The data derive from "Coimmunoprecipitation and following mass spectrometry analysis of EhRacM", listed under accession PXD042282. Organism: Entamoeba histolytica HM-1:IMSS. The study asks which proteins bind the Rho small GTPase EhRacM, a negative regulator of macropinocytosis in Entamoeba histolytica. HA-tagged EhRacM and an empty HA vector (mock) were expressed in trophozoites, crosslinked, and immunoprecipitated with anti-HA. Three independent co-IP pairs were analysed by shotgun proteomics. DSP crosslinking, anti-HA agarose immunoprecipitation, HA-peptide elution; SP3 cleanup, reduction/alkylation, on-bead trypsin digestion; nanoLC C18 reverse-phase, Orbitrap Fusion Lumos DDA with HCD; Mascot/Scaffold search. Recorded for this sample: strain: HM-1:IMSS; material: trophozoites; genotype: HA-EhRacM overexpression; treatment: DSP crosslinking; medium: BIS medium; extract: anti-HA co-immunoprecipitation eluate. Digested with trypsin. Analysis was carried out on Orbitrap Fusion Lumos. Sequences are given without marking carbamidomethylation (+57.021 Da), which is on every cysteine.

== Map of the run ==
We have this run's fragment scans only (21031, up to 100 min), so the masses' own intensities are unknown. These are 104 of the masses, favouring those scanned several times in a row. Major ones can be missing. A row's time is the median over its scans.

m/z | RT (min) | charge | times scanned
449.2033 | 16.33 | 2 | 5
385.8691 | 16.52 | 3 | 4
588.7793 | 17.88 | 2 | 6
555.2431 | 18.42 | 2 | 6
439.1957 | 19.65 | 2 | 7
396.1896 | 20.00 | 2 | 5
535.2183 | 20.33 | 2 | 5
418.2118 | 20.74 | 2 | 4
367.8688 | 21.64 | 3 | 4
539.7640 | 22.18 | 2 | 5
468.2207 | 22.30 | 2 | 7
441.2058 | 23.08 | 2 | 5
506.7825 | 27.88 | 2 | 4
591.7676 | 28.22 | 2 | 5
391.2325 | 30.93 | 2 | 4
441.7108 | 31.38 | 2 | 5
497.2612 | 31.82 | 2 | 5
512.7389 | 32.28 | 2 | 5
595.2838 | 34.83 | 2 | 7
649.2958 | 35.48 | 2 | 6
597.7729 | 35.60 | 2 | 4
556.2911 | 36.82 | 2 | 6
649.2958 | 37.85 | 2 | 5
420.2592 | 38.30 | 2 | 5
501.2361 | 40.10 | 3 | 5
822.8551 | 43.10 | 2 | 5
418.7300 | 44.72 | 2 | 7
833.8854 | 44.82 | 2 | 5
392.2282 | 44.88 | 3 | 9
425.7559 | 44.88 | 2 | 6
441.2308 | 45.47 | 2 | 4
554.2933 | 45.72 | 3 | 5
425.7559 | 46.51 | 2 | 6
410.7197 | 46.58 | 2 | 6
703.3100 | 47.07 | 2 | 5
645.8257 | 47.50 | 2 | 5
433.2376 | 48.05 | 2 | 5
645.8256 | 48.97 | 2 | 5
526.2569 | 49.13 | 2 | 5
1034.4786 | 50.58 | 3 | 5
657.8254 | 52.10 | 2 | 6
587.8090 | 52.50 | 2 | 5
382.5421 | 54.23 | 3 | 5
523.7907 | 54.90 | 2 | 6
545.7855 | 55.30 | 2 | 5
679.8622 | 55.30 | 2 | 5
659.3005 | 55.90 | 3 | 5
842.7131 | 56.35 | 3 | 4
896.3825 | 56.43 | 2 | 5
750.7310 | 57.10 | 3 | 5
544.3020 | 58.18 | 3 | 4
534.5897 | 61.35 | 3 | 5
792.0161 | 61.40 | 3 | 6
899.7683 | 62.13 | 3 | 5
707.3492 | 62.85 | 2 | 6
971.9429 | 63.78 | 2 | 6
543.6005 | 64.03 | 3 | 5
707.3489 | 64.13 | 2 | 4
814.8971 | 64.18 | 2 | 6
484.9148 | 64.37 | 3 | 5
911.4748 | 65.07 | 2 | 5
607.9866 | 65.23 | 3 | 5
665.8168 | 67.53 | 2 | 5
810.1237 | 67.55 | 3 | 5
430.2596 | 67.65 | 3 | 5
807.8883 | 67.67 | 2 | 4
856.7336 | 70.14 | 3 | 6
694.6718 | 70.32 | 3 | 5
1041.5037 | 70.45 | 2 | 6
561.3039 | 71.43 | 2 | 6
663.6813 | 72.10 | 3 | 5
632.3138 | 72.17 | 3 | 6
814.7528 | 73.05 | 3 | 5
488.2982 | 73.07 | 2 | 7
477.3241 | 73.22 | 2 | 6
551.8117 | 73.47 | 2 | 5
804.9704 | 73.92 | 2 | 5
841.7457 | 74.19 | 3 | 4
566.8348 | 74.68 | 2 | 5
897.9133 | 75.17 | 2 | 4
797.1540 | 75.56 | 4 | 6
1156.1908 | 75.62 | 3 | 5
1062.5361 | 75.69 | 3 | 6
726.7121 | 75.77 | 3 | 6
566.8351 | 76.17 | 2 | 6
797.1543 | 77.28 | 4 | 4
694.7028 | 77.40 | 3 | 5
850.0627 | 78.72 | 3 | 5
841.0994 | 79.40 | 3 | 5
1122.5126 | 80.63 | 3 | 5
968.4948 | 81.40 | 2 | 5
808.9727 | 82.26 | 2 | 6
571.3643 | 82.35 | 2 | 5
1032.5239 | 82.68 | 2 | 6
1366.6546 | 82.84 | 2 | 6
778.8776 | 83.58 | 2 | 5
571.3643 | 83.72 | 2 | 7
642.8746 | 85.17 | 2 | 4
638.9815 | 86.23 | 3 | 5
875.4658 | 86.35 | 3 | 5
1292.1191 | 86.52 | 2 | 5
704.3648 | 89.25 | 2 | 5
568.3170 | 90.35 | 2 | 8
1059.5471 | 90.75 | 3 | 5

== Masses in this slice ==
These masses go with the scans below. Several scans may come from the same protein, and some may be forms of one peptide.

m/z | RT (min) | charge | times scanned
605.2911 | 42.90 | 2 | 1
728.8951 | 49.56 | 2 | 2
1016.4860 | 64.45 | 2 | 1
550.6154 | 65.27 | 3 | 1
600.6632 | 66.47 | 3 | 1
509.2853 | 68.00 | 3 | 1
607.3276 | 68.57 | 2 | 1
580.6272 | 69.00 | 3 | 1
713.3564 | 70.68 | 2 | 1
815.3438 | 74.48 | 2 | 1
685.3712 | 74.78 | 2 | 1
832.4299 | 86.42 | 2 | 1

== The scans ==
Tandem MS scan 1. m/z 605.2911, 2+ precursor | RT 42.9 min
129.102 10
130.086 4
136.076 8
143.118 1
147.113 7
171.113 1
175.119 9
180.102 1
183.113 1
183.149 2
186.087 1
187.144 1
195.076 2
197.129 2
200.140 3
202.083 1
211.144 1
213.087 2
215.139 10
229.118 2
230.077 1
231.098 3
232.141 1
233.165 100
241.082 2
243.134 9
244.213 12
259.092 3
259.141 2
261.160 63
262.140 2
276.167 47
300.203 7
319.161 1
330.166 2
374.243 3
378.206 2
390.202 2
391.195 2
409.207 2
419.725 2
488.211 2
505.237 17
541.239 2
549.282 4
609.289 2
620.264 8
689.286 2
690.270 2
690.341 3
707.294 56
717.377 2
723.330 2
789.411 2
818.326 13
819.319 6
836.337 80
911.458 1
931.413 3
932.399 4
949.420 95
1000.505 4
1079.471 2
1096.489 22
Annotated peaks:
ion	m/z
y1	175.119
int DN-28	202.083
int IE-28	215.139
int DN	230.077
a2	233.165
int IE	243.134
y2-17	259.141
b2	261.160
y2	276.167
int IES	330.166
b3	374.243
int FIE	390.202
y3	391.195
y4-17	488.211
y4	505.237
y5	620.264
y6-18	689.286
y6-17	690.270
y6	707.294
y7-18	818.326
y7-17	819.319
y7	836.337
y8-18	931.413
y8-17	932.399
y8	949.420
y9-17	1079.471
y9	1096.489
Hits:
  IFIESDNDTR, confident
Source protein: uridine/cytidine kinase (EHI_051730, C4LY69)

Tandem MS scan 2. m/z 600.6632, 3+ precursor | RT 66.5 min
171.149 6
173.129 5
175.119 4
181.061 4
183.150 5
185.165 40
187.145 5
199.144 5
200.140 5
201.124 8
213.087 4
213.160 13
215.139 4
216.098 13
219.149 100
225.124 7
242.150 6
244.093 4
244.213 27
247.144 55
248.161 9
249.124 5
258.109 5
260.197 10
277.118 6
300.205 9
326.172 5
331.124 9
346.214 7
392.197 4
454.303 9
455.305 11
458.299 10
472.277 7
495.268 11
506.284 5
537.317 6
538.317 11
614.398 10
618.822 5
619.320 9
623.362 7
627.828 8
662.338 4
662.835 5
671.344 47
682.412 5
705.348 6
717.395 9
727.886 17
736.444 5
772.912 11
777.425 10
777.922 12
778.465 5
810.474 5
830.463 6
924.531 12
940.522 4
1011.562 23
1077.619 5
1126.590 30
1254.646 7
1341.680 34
Annotated peaks:
ion	m/z
int VV-28	171.149
int IS-28	173.129
int VI-28	185.165
int LT-28	187.145
int VV	199.144
int IS	201.124
int VI	213.160
int LT	215.139
int SQ	216.098
a2	219.149
int QD	244.093
b2	247.144
y2	248.161
int SQD	331.124
b3	346.214
y4	458.299
y8^2	506.284
y5	614.398
y10-18^2	618.822
y10-17^2	619.320
y10^2	627.828
y11-18^2	662.338
b11-18^2	662.835
y11^2	671.344
y12^2	727.886
y13^2	777.425
y13^2 isotope	777.922
y7	924.531
y8	1011.562
y9	1126.590
y10	1254.646
y11	1341.680
Hits:
  FVVISQDSFYRPLTK, confident
Source protein: uridine/cytidine kinase (EHI_051730, C4LY69)

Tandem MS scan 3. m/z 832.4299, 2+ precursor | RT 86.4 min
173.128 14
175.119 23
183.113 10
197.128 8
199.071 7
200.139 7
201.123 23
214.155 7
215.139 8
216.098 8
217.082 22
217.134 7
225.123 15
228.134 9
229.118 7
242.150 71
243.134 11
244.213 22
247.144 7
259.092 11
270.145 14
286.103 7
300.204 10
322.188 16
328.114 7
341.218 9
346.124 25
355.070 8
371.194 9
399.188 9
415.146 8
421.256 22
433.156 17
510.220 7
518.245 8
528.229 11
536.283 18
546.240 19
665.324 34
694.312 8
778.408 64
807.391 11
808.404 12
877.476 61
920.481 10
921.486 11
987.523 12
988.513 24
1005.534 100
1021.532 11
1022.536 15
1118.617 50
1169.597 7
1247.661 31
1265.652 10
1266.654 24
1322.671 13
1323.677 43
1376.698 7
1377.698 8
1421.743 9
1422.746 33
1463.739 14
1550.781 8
Annotated peaks:
ion	m/z
a2	173.128
y1	175.119
b2-18	183.113
int SE-18	199.071
int QV-28	200.139
b2	201.123
int EI-28	215.139
int SE	217.082
int EI-18	225.123
int QV	228.134
int EI	243.134
int VF	247.144
int EE	259.092
b3-18	270.145
y2	322.188
int SEE-18	328.114
int SEE	346.124
int EIQ	371.194
b4-18	399.188
y3	421.256
int SSEE	433.156
a5	518.245
b5-18	528.229
y4	536.283
b5	546.240
y5	665.324
y6	778.408
y7	877.476
y8-18	987.523
y8-17	988.513
y8	1005.534
y9	1118.617
y10	1247.661
y11	1376.698
y11 isotope	1377.698
y12	1463.739
y13	1550.781
Hits:
  LSSEEIQVIEDVFR, confident
Source protein: uridine/cytidine kinase (EHI_051730, C4LY69)
Likely also present: LQVGPFTLLNEEFR [z=2] - b2 242.150, b3 341.218, y5 694.312, y7 920.481, y8 1021.532, y10 1265.652, y11 1322.671, y12 1421.743

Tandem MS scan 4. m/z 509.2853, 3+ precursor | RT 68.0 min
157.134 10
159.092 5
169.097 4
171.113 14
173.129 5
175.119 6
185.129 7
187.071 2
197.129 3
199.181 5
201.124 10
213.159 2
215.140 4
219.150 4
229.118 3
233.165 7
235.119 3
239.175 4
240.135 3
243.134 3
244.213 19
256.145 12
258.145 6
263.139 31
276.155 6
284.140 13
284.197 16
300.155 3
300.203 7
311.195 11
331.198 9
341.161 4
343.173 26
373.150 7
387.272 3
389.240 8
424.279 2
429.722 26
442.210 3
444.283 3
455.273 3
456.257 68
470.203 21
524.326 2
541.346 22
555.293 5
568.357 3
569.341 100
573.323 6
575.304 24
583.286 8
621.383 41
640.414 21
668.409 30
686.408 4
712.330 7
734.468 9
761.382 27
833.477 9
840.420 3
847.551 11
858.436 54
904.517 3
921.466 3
Annotated peaks:
ion	m/z
imm. W	159.092
int AD	187.071
int VP	197.129
int DI-28	201.124
int IV	213.159
int EI-28	215.140
int DI	229.118
int EI	243.134
int PW-28	256.145
y2-18	258.145
y2	276.155
int PW	284.140
int ADI	300.155
int PWG	341.161
b3	343.173
int WGE	373.150
y3	389.240
y7^2	429.722
b4	456.257
int PWGE	470.203
a5	541.346
b5	569.341
y5	575.304
int PWGEI	583.286
a6	640.414
b6	668.409
int PWGEIE	712.330
y6	761.382
y7-18	840.420
y7	858.436
Hits:
  RADIIVPWGEIEK, confident
Source protein: uridine/cytidine kinase (EHI_051730, C4LY69)

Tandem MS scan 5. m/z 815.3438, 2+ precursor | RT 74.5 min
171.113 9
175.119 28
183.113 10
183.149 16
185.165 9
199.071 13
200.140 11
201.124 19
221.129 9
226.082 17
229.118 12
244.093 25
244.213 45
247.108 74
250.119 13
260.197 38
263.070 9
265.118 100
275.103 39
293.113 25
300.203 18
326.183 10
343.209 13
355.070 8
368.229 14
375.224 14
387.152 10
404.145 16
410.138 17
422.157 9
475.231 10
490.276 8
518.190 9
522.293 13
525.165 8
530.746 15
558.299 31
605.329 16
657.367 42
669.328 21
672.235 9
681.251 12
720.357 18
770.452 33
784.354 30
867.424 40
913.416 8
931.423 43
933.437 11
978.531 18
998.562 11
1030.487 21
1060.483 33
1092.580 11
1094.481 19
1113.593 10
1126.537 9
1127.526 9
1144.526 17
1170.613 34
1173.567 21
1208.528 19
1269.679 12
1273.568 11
Annotated peaks:
ion	m/z
y2	260.197
a2	265.118
b2-18	275.103
b2	293.113
y3	375.224
b3-18	404.145
int FDM(+15.99)	410.138
b3	422.157
b4-18	518.190
y4	522.293
int DM(+15.99)FD	525.165
y5-64	605.329
y5	669.328
b5-18	681.251
y6-64	720.357
y6	784.354
y7-64	867.424
y7-18	913.416
y7	931.423
y8-64	1030.487
y8	1094.481
y9-64	1144.526
y9	1208.528
y10-64	1273.568
Hits:
  EYENYFDM(+15.99)FDLK, confident
Source protein: uridine/cytidine kinase (EHI_051730, C4LY69)

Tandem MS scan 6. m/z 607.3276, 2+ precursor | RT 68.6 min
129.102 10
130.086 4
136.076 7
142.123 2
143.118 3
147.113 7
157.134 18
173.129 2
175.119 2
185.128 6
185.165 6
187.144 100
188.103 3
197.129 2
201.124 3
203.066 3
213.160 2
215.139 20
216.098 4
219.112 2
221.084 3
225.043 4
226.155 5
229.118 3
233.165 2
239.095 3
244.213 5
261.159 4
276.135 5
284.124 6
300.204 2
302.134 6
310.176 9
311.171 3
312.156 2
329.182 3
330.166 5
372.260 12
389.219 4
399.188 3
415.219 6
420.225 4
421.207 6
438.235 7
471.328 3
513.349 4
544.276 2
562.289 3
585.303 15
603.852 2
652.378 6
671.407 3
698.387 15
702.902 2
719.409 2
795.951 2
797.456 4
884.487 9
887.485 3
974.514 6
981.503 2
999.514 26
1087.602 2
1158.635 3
Annotated peaks:
ion	m/z
y1-18	129.102
y1-17	130.086
imm. Y	136.076
y1	147.113
int VL-28	185.165
a2	187.144
b2-18	197.129
int LD-28	201.124
int DS	203.066
int VL	213.160
b2	215.139
int LD	229.118
int LF-28	233.165
int LF	261.159
int FQ	276.135
int DSV-18	284.124
int DSV	302.134
y2	310.176
b3-18	312.156
b3	330.166
int LFQ	389.219
b4-18	399.188
int LDSV	415.219
y3-18	420.225
y3-17	421.207
y3	438.235
y4	585.303
y5	698.387
y6	797.456
y7	884.487
y8-18	981.503
y8	999.514
Hits:
  TLDSVLFQYK, confident
Source protein: uridine/cytidine kinase (EHI_051730, C4LY69)
Likely also present: ALNTLFALSSEAEVPKK [z=3] - b2 185.128, y3 372.260, y4 471.328, y6 671.407, y8 887.485, y9 974.514, y10 1087.602, y11 1158.635

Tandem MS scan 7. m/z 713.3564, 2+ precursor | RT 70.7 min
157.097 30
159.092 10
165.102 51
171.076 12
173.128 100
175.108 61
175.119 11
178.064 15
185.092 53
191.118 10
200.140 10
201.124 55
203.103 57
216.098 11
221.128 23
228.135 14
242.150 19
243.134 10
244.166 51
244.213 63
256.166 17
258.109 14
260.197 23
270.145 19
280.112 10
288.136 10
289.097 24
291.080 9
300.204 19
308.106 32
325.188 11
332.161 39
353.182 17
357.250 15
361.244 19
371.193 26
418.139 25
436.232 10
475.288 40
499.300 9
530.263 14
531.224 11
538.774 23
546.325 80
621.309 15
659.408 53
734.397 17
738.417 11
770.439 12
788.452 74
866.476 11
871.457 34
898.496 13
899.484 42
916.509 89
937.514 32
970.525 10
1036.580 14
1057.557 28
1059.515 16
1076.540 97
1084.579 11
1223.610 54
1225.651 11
Annotated peaks:
ion	m/z
a2	175.108
b2-18	185.092
b2	203.103
int NT	216.098
int EI	243.134
int QE	258.109
y2	260.197
int FC-28	280.112
int CQ	289.097
int FC	308.106
b3-18	332.161
int QEI-18	353.182
y3	361.244
int QEI	371.193
int CQE	418.139
y4	475.288
y9-17^2	530.263
int CQEI	531.224
y9^2	538.774
y5	546.325
y6	659.408
y7-18	770.439
y7	788.452
y8-18	898.496
y8-17	899.484
y8	916.509
y9-17	1059.515
y9	1076.540
y10	1223.610
Hits:
  TTFCQEIANTLK, confident
Source protein: uridine/cytidine kinase (EHI_051730, C4LY69)
Likely also present: SLSTVAQFAYLPK [z=2] - b2 201.124, y2 244.166, y3 357.250, y6 738.417, y7 866.476, y8 937.514, y9 1036.580

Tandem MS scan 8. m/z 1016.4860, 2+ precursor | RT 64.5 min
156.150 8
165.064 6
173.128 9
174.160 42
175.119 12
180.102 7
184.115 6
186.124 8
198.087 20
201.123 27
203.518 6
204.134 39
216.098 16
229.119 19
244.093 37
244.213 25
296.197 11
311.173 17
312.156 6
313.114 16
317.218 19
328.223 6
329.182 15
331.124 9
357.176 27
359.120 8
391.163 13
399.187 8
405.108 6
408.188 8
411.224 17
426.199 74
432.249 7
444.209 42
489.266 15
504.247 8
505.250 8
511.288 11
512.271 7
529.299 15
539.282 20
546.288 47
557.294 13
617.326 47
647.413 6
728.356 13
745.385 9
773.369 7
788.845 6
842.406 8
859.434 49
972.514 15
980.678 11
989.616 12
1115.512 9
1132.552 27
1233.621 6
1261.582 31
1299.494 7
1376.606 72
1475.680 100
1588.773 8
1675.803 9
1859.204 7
Annotated peaks:
ion	m/z
y2-18	186.124
int QS-18	198.087
a2	201.123
y2	204.134
int QS	216.098
b2	229.119
int DQ	244.093
int DQS-18	313.114
y3	317.218
a3	329.182
int DQS	331.124
b3	357.176
int DEC	405.108
b4-18	426.199
y4	432.249
b4	444.209
y5	489.266
a5	529.299
b5-18	539.282
y6	546.288
b5	557.294
y7	617.326
y8-17	728.356
y8	745.385
y9-17	842.406
y9	859.434
y10	972.514
y11-17	1115.512
y11	1132.552
y12	1261.582
y13	1376.606
y14	1475.680
y15	1588.773
y16	1675.803
Hits:
  LDQSIVDECINQAGGDIGK, confident
Source protein: uridine/cytidine kinase (EHI_051730, C4LY69)

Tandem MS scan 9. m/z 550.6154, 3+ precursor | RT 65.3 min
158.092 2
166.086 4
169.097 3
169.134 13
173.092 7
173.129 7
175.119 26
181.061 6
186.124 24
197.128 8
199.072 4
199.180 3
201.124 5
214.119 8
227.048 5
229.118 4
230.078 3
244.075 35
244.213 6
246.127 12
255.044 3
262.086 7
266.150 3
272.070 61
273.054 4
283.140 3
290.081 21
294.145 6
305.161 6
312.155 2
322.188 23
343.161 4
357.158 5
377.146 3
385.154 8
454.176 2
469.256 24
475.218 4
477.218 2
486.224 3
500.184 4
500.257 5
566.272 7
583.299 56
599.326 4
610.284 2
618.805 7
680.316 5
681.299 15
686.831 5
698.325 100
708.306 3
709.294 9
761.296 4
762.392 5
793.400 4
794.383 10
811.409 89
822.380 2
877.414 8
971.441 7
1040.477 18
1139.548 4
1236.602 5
Annotated peaks:
ion	m/z
y1-17	158.092
y1	175.119
a2	186.124
b2	214.119
b3-18	283.140
y4	500.257
y5	599.326
y10^2	618.805
y6	762.392
y7	877.414
y8	1040.477
y9	1139.548
y10	1236.602
Hits:
  NVSLPVYDYVTHSR, confident
Source protein: uridine/cytidine kinase (EHI_051730, C4LY69)
Likely also present: ECLDNFFR [z=2] - b2 290.081, y2 322.188, y3 469.256, y4 583.299, y5 698.325, y6 811.409, y7 971.441

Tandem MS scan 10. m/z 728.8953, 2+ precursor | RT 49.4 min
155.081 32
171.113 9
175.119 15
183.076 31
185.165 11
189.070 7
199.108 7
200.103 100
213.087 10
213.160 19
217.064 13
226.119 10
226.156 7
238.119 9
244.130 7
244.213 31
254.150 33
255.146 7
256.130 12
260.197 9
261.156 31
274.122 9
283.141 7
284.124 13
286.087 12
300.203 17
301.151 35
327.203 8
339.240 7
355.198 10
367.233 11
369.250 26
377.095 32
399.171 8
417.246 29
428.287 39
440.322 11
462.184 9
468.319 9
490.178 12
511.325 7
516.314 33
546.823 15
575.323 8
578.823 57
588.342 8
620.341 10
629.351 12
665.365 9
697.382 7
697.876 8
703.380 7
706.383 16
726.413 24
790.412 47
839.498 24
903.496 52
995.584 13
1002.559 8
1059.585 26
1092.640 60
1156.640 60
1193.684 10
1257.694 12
Annotated peaks:
ion	m/z
int PG	155.081
int TP-28	171.113
b2-17	183.076
int VL-28	185.165
int TP	199.108
b2	200.103
int VL	213.160
int TPG-18	238.119
int PGV	254.150
int TPG	256.130
y2	260.197
b3-18	283.141
b3-17	284.124
b3	301.151
int TPGV	355.198
int PGVL	367.233
y4	428.287
y5-64	511.325
y11-64^2	546.823
y5	575.323
y11^2	578.823
y12-18^2	620.341
y12^2	629.351
y6	703.380
y7-64	726.413
y7	790.412
y8-64	839.498
y8	903.496
y10-64	995.584
y9	1002.559
y10	1059.585
y11-64	1092.640
y11	1156.640
y12-64	1193.684
y12	1257.694
Hits:
  AQTPGVLSQM(+15.99)PALK, confident
Source protein: uridine/cytidine kinase (EHI_051730, C4LY69)

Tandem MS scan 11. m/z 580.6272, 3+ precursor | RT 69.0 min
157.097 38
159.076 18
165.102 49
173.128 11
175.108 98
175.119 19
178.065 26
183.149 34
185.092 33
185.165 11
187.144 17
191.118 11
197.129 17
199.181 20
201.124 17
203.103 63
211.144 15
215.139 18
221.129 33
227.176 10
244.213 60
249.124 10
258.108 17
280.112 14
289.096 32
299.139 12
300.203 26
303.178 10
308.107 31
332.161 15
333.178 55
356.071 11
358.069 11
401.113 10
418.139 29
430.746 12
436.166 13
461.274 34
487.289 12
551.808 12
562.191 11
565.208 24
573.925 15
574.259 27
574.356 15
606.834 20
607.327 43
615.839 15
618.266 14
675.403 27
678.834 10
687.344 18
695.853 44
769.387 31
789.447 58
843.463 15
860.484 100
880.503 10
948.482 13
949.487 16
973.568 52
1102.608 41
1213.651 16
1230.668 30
Relative to scan 7, the neutral mass is about 314.16 Da heavier. The peaks in common include scan 7's b2. Shifted by that mass: scan 7's y2 to 574.356 (y5 here), y3 to 675.403 (y6 here), y4 to 789.447 (y7 here), y5 to 860.484 (y8 here), y6 to 973.568 (y9 here).
Annotated peaks:
ion	m/z
a2	175.108
b2-18	185.092
int TL-28	187.144
int TL-18	197.129
b2	203.103
int TL	215.139
int TF-28	221.129
int TF	249.124
int QE	258.108
int FC-28	280.112
int CQ	289.096
int FC	308.107
b3-18	332.161
y3	333.178
int CQE	418.139
y8^2	430.746
int FCQ	436.166
y4	461.274
y9^2	487.289
y10^2	551.808
int FCQE	565.208
y5	574.356
y11-18^2	606.834
y11-17^2	607.327
y11^2	615.839
y6	675.403
y12-17^2	687.344
y12^2	695.853
y13^2	769.387
y7	789.447
y8-17	843.463
y8	860.484
y9	973.568
y10	1102.608
y11-17	1213.651
y11	1230.668
Hits:
  TTFCQEIANTLKGEK, confident
Source protein: uridine/cytidine kinase (EHI_051730, C4LY69)

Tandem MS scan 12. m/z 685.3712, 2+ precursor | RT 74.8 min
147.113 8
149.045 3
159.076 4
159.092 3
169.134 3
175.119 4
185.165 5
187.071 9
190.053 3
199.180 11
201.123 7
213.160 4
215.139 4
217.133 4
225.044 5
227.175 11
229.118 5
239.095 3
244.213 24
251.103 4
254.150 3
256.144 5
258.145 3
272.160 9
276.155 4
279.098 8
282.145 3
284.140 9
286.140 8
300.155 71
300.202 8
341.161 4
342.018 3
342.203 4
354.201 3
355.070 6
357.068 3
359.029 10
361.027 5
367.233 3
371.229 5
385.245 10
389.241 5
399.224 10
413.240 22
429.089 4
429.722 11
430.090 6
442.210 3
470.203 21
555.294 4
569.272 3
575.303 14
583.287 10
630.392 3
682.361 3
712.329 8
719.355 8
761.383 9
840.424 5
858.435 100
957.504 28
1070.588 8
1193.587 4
Against scan 4, the neutral mass is about 156.11 Da lighter. Recurring here: that scan's y2, y3, y5, y6, y7 and y7^2. Moved by the same mass: that scan's b3 to 187.071 (b2 here), b4 to 300.155 (b3 here), b5 to 413.240 (b4 here).
Annotated peaks:
ion	m/z
y1	147.113
a2	159.076
imm. W	159.092
int IV-28	185.165
b2	187.071
int II-28	199.180
int DI-28	201.123
int IV	213.160
int II	227.175
int DI	229.118
int PW-28	256.144
y2-18	258.145
a3	272.160
y2	276.155
b3-18	282.145
int PW	284.140
b3	300.155
int PWG	341.161
int DII	342.203
y3-18	371.229
a4	385.245
y3	389.241
b4	413.240
y7^2	429.722
int PWGE	470.203
y5	575.303
int PWGEI	583.287
int PWGEIE	712.329
y6	761.383
y7-18	840.424
y7	858.435
y8	957.504
y9	1070.588
Hits:
  ADIIVPWGEIEK, confident
Source protein: uridine/cytidine kinase (EHI_051730, C4LY69)

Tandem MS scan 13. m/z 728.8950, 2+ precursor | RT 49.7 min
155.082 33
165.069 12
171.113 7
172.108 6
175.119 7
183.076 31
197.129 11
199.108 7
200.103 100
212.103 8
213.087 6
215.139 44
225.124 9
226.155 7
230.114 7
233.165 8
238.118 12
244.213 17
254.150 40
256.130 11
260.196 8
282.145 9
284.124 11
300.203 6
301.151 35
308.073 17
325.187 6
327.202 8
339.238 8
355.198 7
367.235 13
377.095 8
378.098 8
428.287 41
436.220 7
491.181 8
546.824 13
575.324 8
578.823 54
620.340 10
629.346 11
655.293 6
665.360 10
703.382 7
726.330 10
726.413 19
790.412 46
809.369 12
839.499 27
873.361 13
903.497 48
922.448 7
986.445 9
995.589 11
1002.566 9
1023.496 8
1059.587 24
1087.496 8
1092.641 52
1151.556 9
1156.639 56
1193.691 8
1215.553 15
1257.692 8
The same precursor as scan 10 and at about the same time. Recurring here: that scan's y7, y8, y9, y10, y11, y11^2, y12 and y12^2.
Annotated peaks:
ion	m/z
int PG	155.082
int TP-28	171.113
a2	172.108
b2-17	183.076
int TP	199.108
b2	200.103
int QT-18	212.103
int QT	230.114
int TPG-18	238.118
int PGV	254.150
int TPG	256.130
y2	260.196
b3-17	284.124
b3	301.151
int TPGV	355.198
int PGVL	367.235
y4	428.287
y11-64^2	546.824
y5	575.324
y11^2	578.823
y12-18^2	620.340
y12^2	629.346
y6	703.382
y7-64	726.413
y7	790.412
y8-64	839.499
y8	903.497
y10-64	995.589
y9	1002.566
y10	1059.587
y11-64	1092.641
y11	1156.639
y12-64	1193.691
y12	1257.692
Hits:
  AQTPGVLSQM(+15.99)PALK, confident
Source protein: uridine/cytidine kinase (EHI_051730, C4LY69)

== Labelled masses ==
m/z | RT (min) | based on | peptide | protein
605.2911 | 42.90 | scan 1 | IFIESDNDTR | uridine/cytidine kinase (C4LY69)
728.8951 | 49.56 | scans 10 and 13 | AQTPGVLSQM(+15.99)PALK | uridine/cytidine kinase (C4LY69)
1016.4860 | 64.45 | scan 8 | LDQSIVDECINQAGGDIGK | uridine/cytidine kinase (C4LY69)
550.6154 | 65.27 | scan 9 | NVSLPVYDYVTHSR | uridine/cytidine kinase (C4LY69)
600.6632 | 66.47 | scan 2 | FVVISQDSFYRPLTK | uridine/cytidine kinase (C4LY69)
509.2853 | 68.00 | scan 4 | RADIIVPWGEIEK | uridine/cytidine kinase (C4LY69)
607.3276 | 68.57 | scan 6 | TLDSVLFQYK | uridine/cytidine kinase (C4LY69)
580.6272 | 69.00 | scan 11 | TTFCQEIANTLKGEK | uridine/cytidine kinase (C4LY69)
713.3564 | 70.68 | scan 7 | TTFCQEIANTLK | uridine/cytidine kinase (C4LY69)
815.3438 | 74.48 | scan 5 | EYENYFDM(+15.99)FDLK | uridine/cytidine kinase (C4LY69)
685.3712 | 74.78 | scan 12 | ADIIVPWGEIEK | uridine/cytidine kinase (C4LY69)
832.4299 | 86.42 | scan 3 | LSSEEIQVIEDVFR | uridine/cytidine kinase (C4LY69)

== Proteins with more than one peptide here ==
- Scans 1, 2, 3, 4, 5, 6, 7, 8, 9, 10, 11, 12 and 13: 12 peptides of uridine/cytidine kinase (EHI_051730, C4LY69). These scans cover residues 29-58, 92-105, 131-152, 167-176, 193-219, 281-299 and 363-376 of its 393 residues.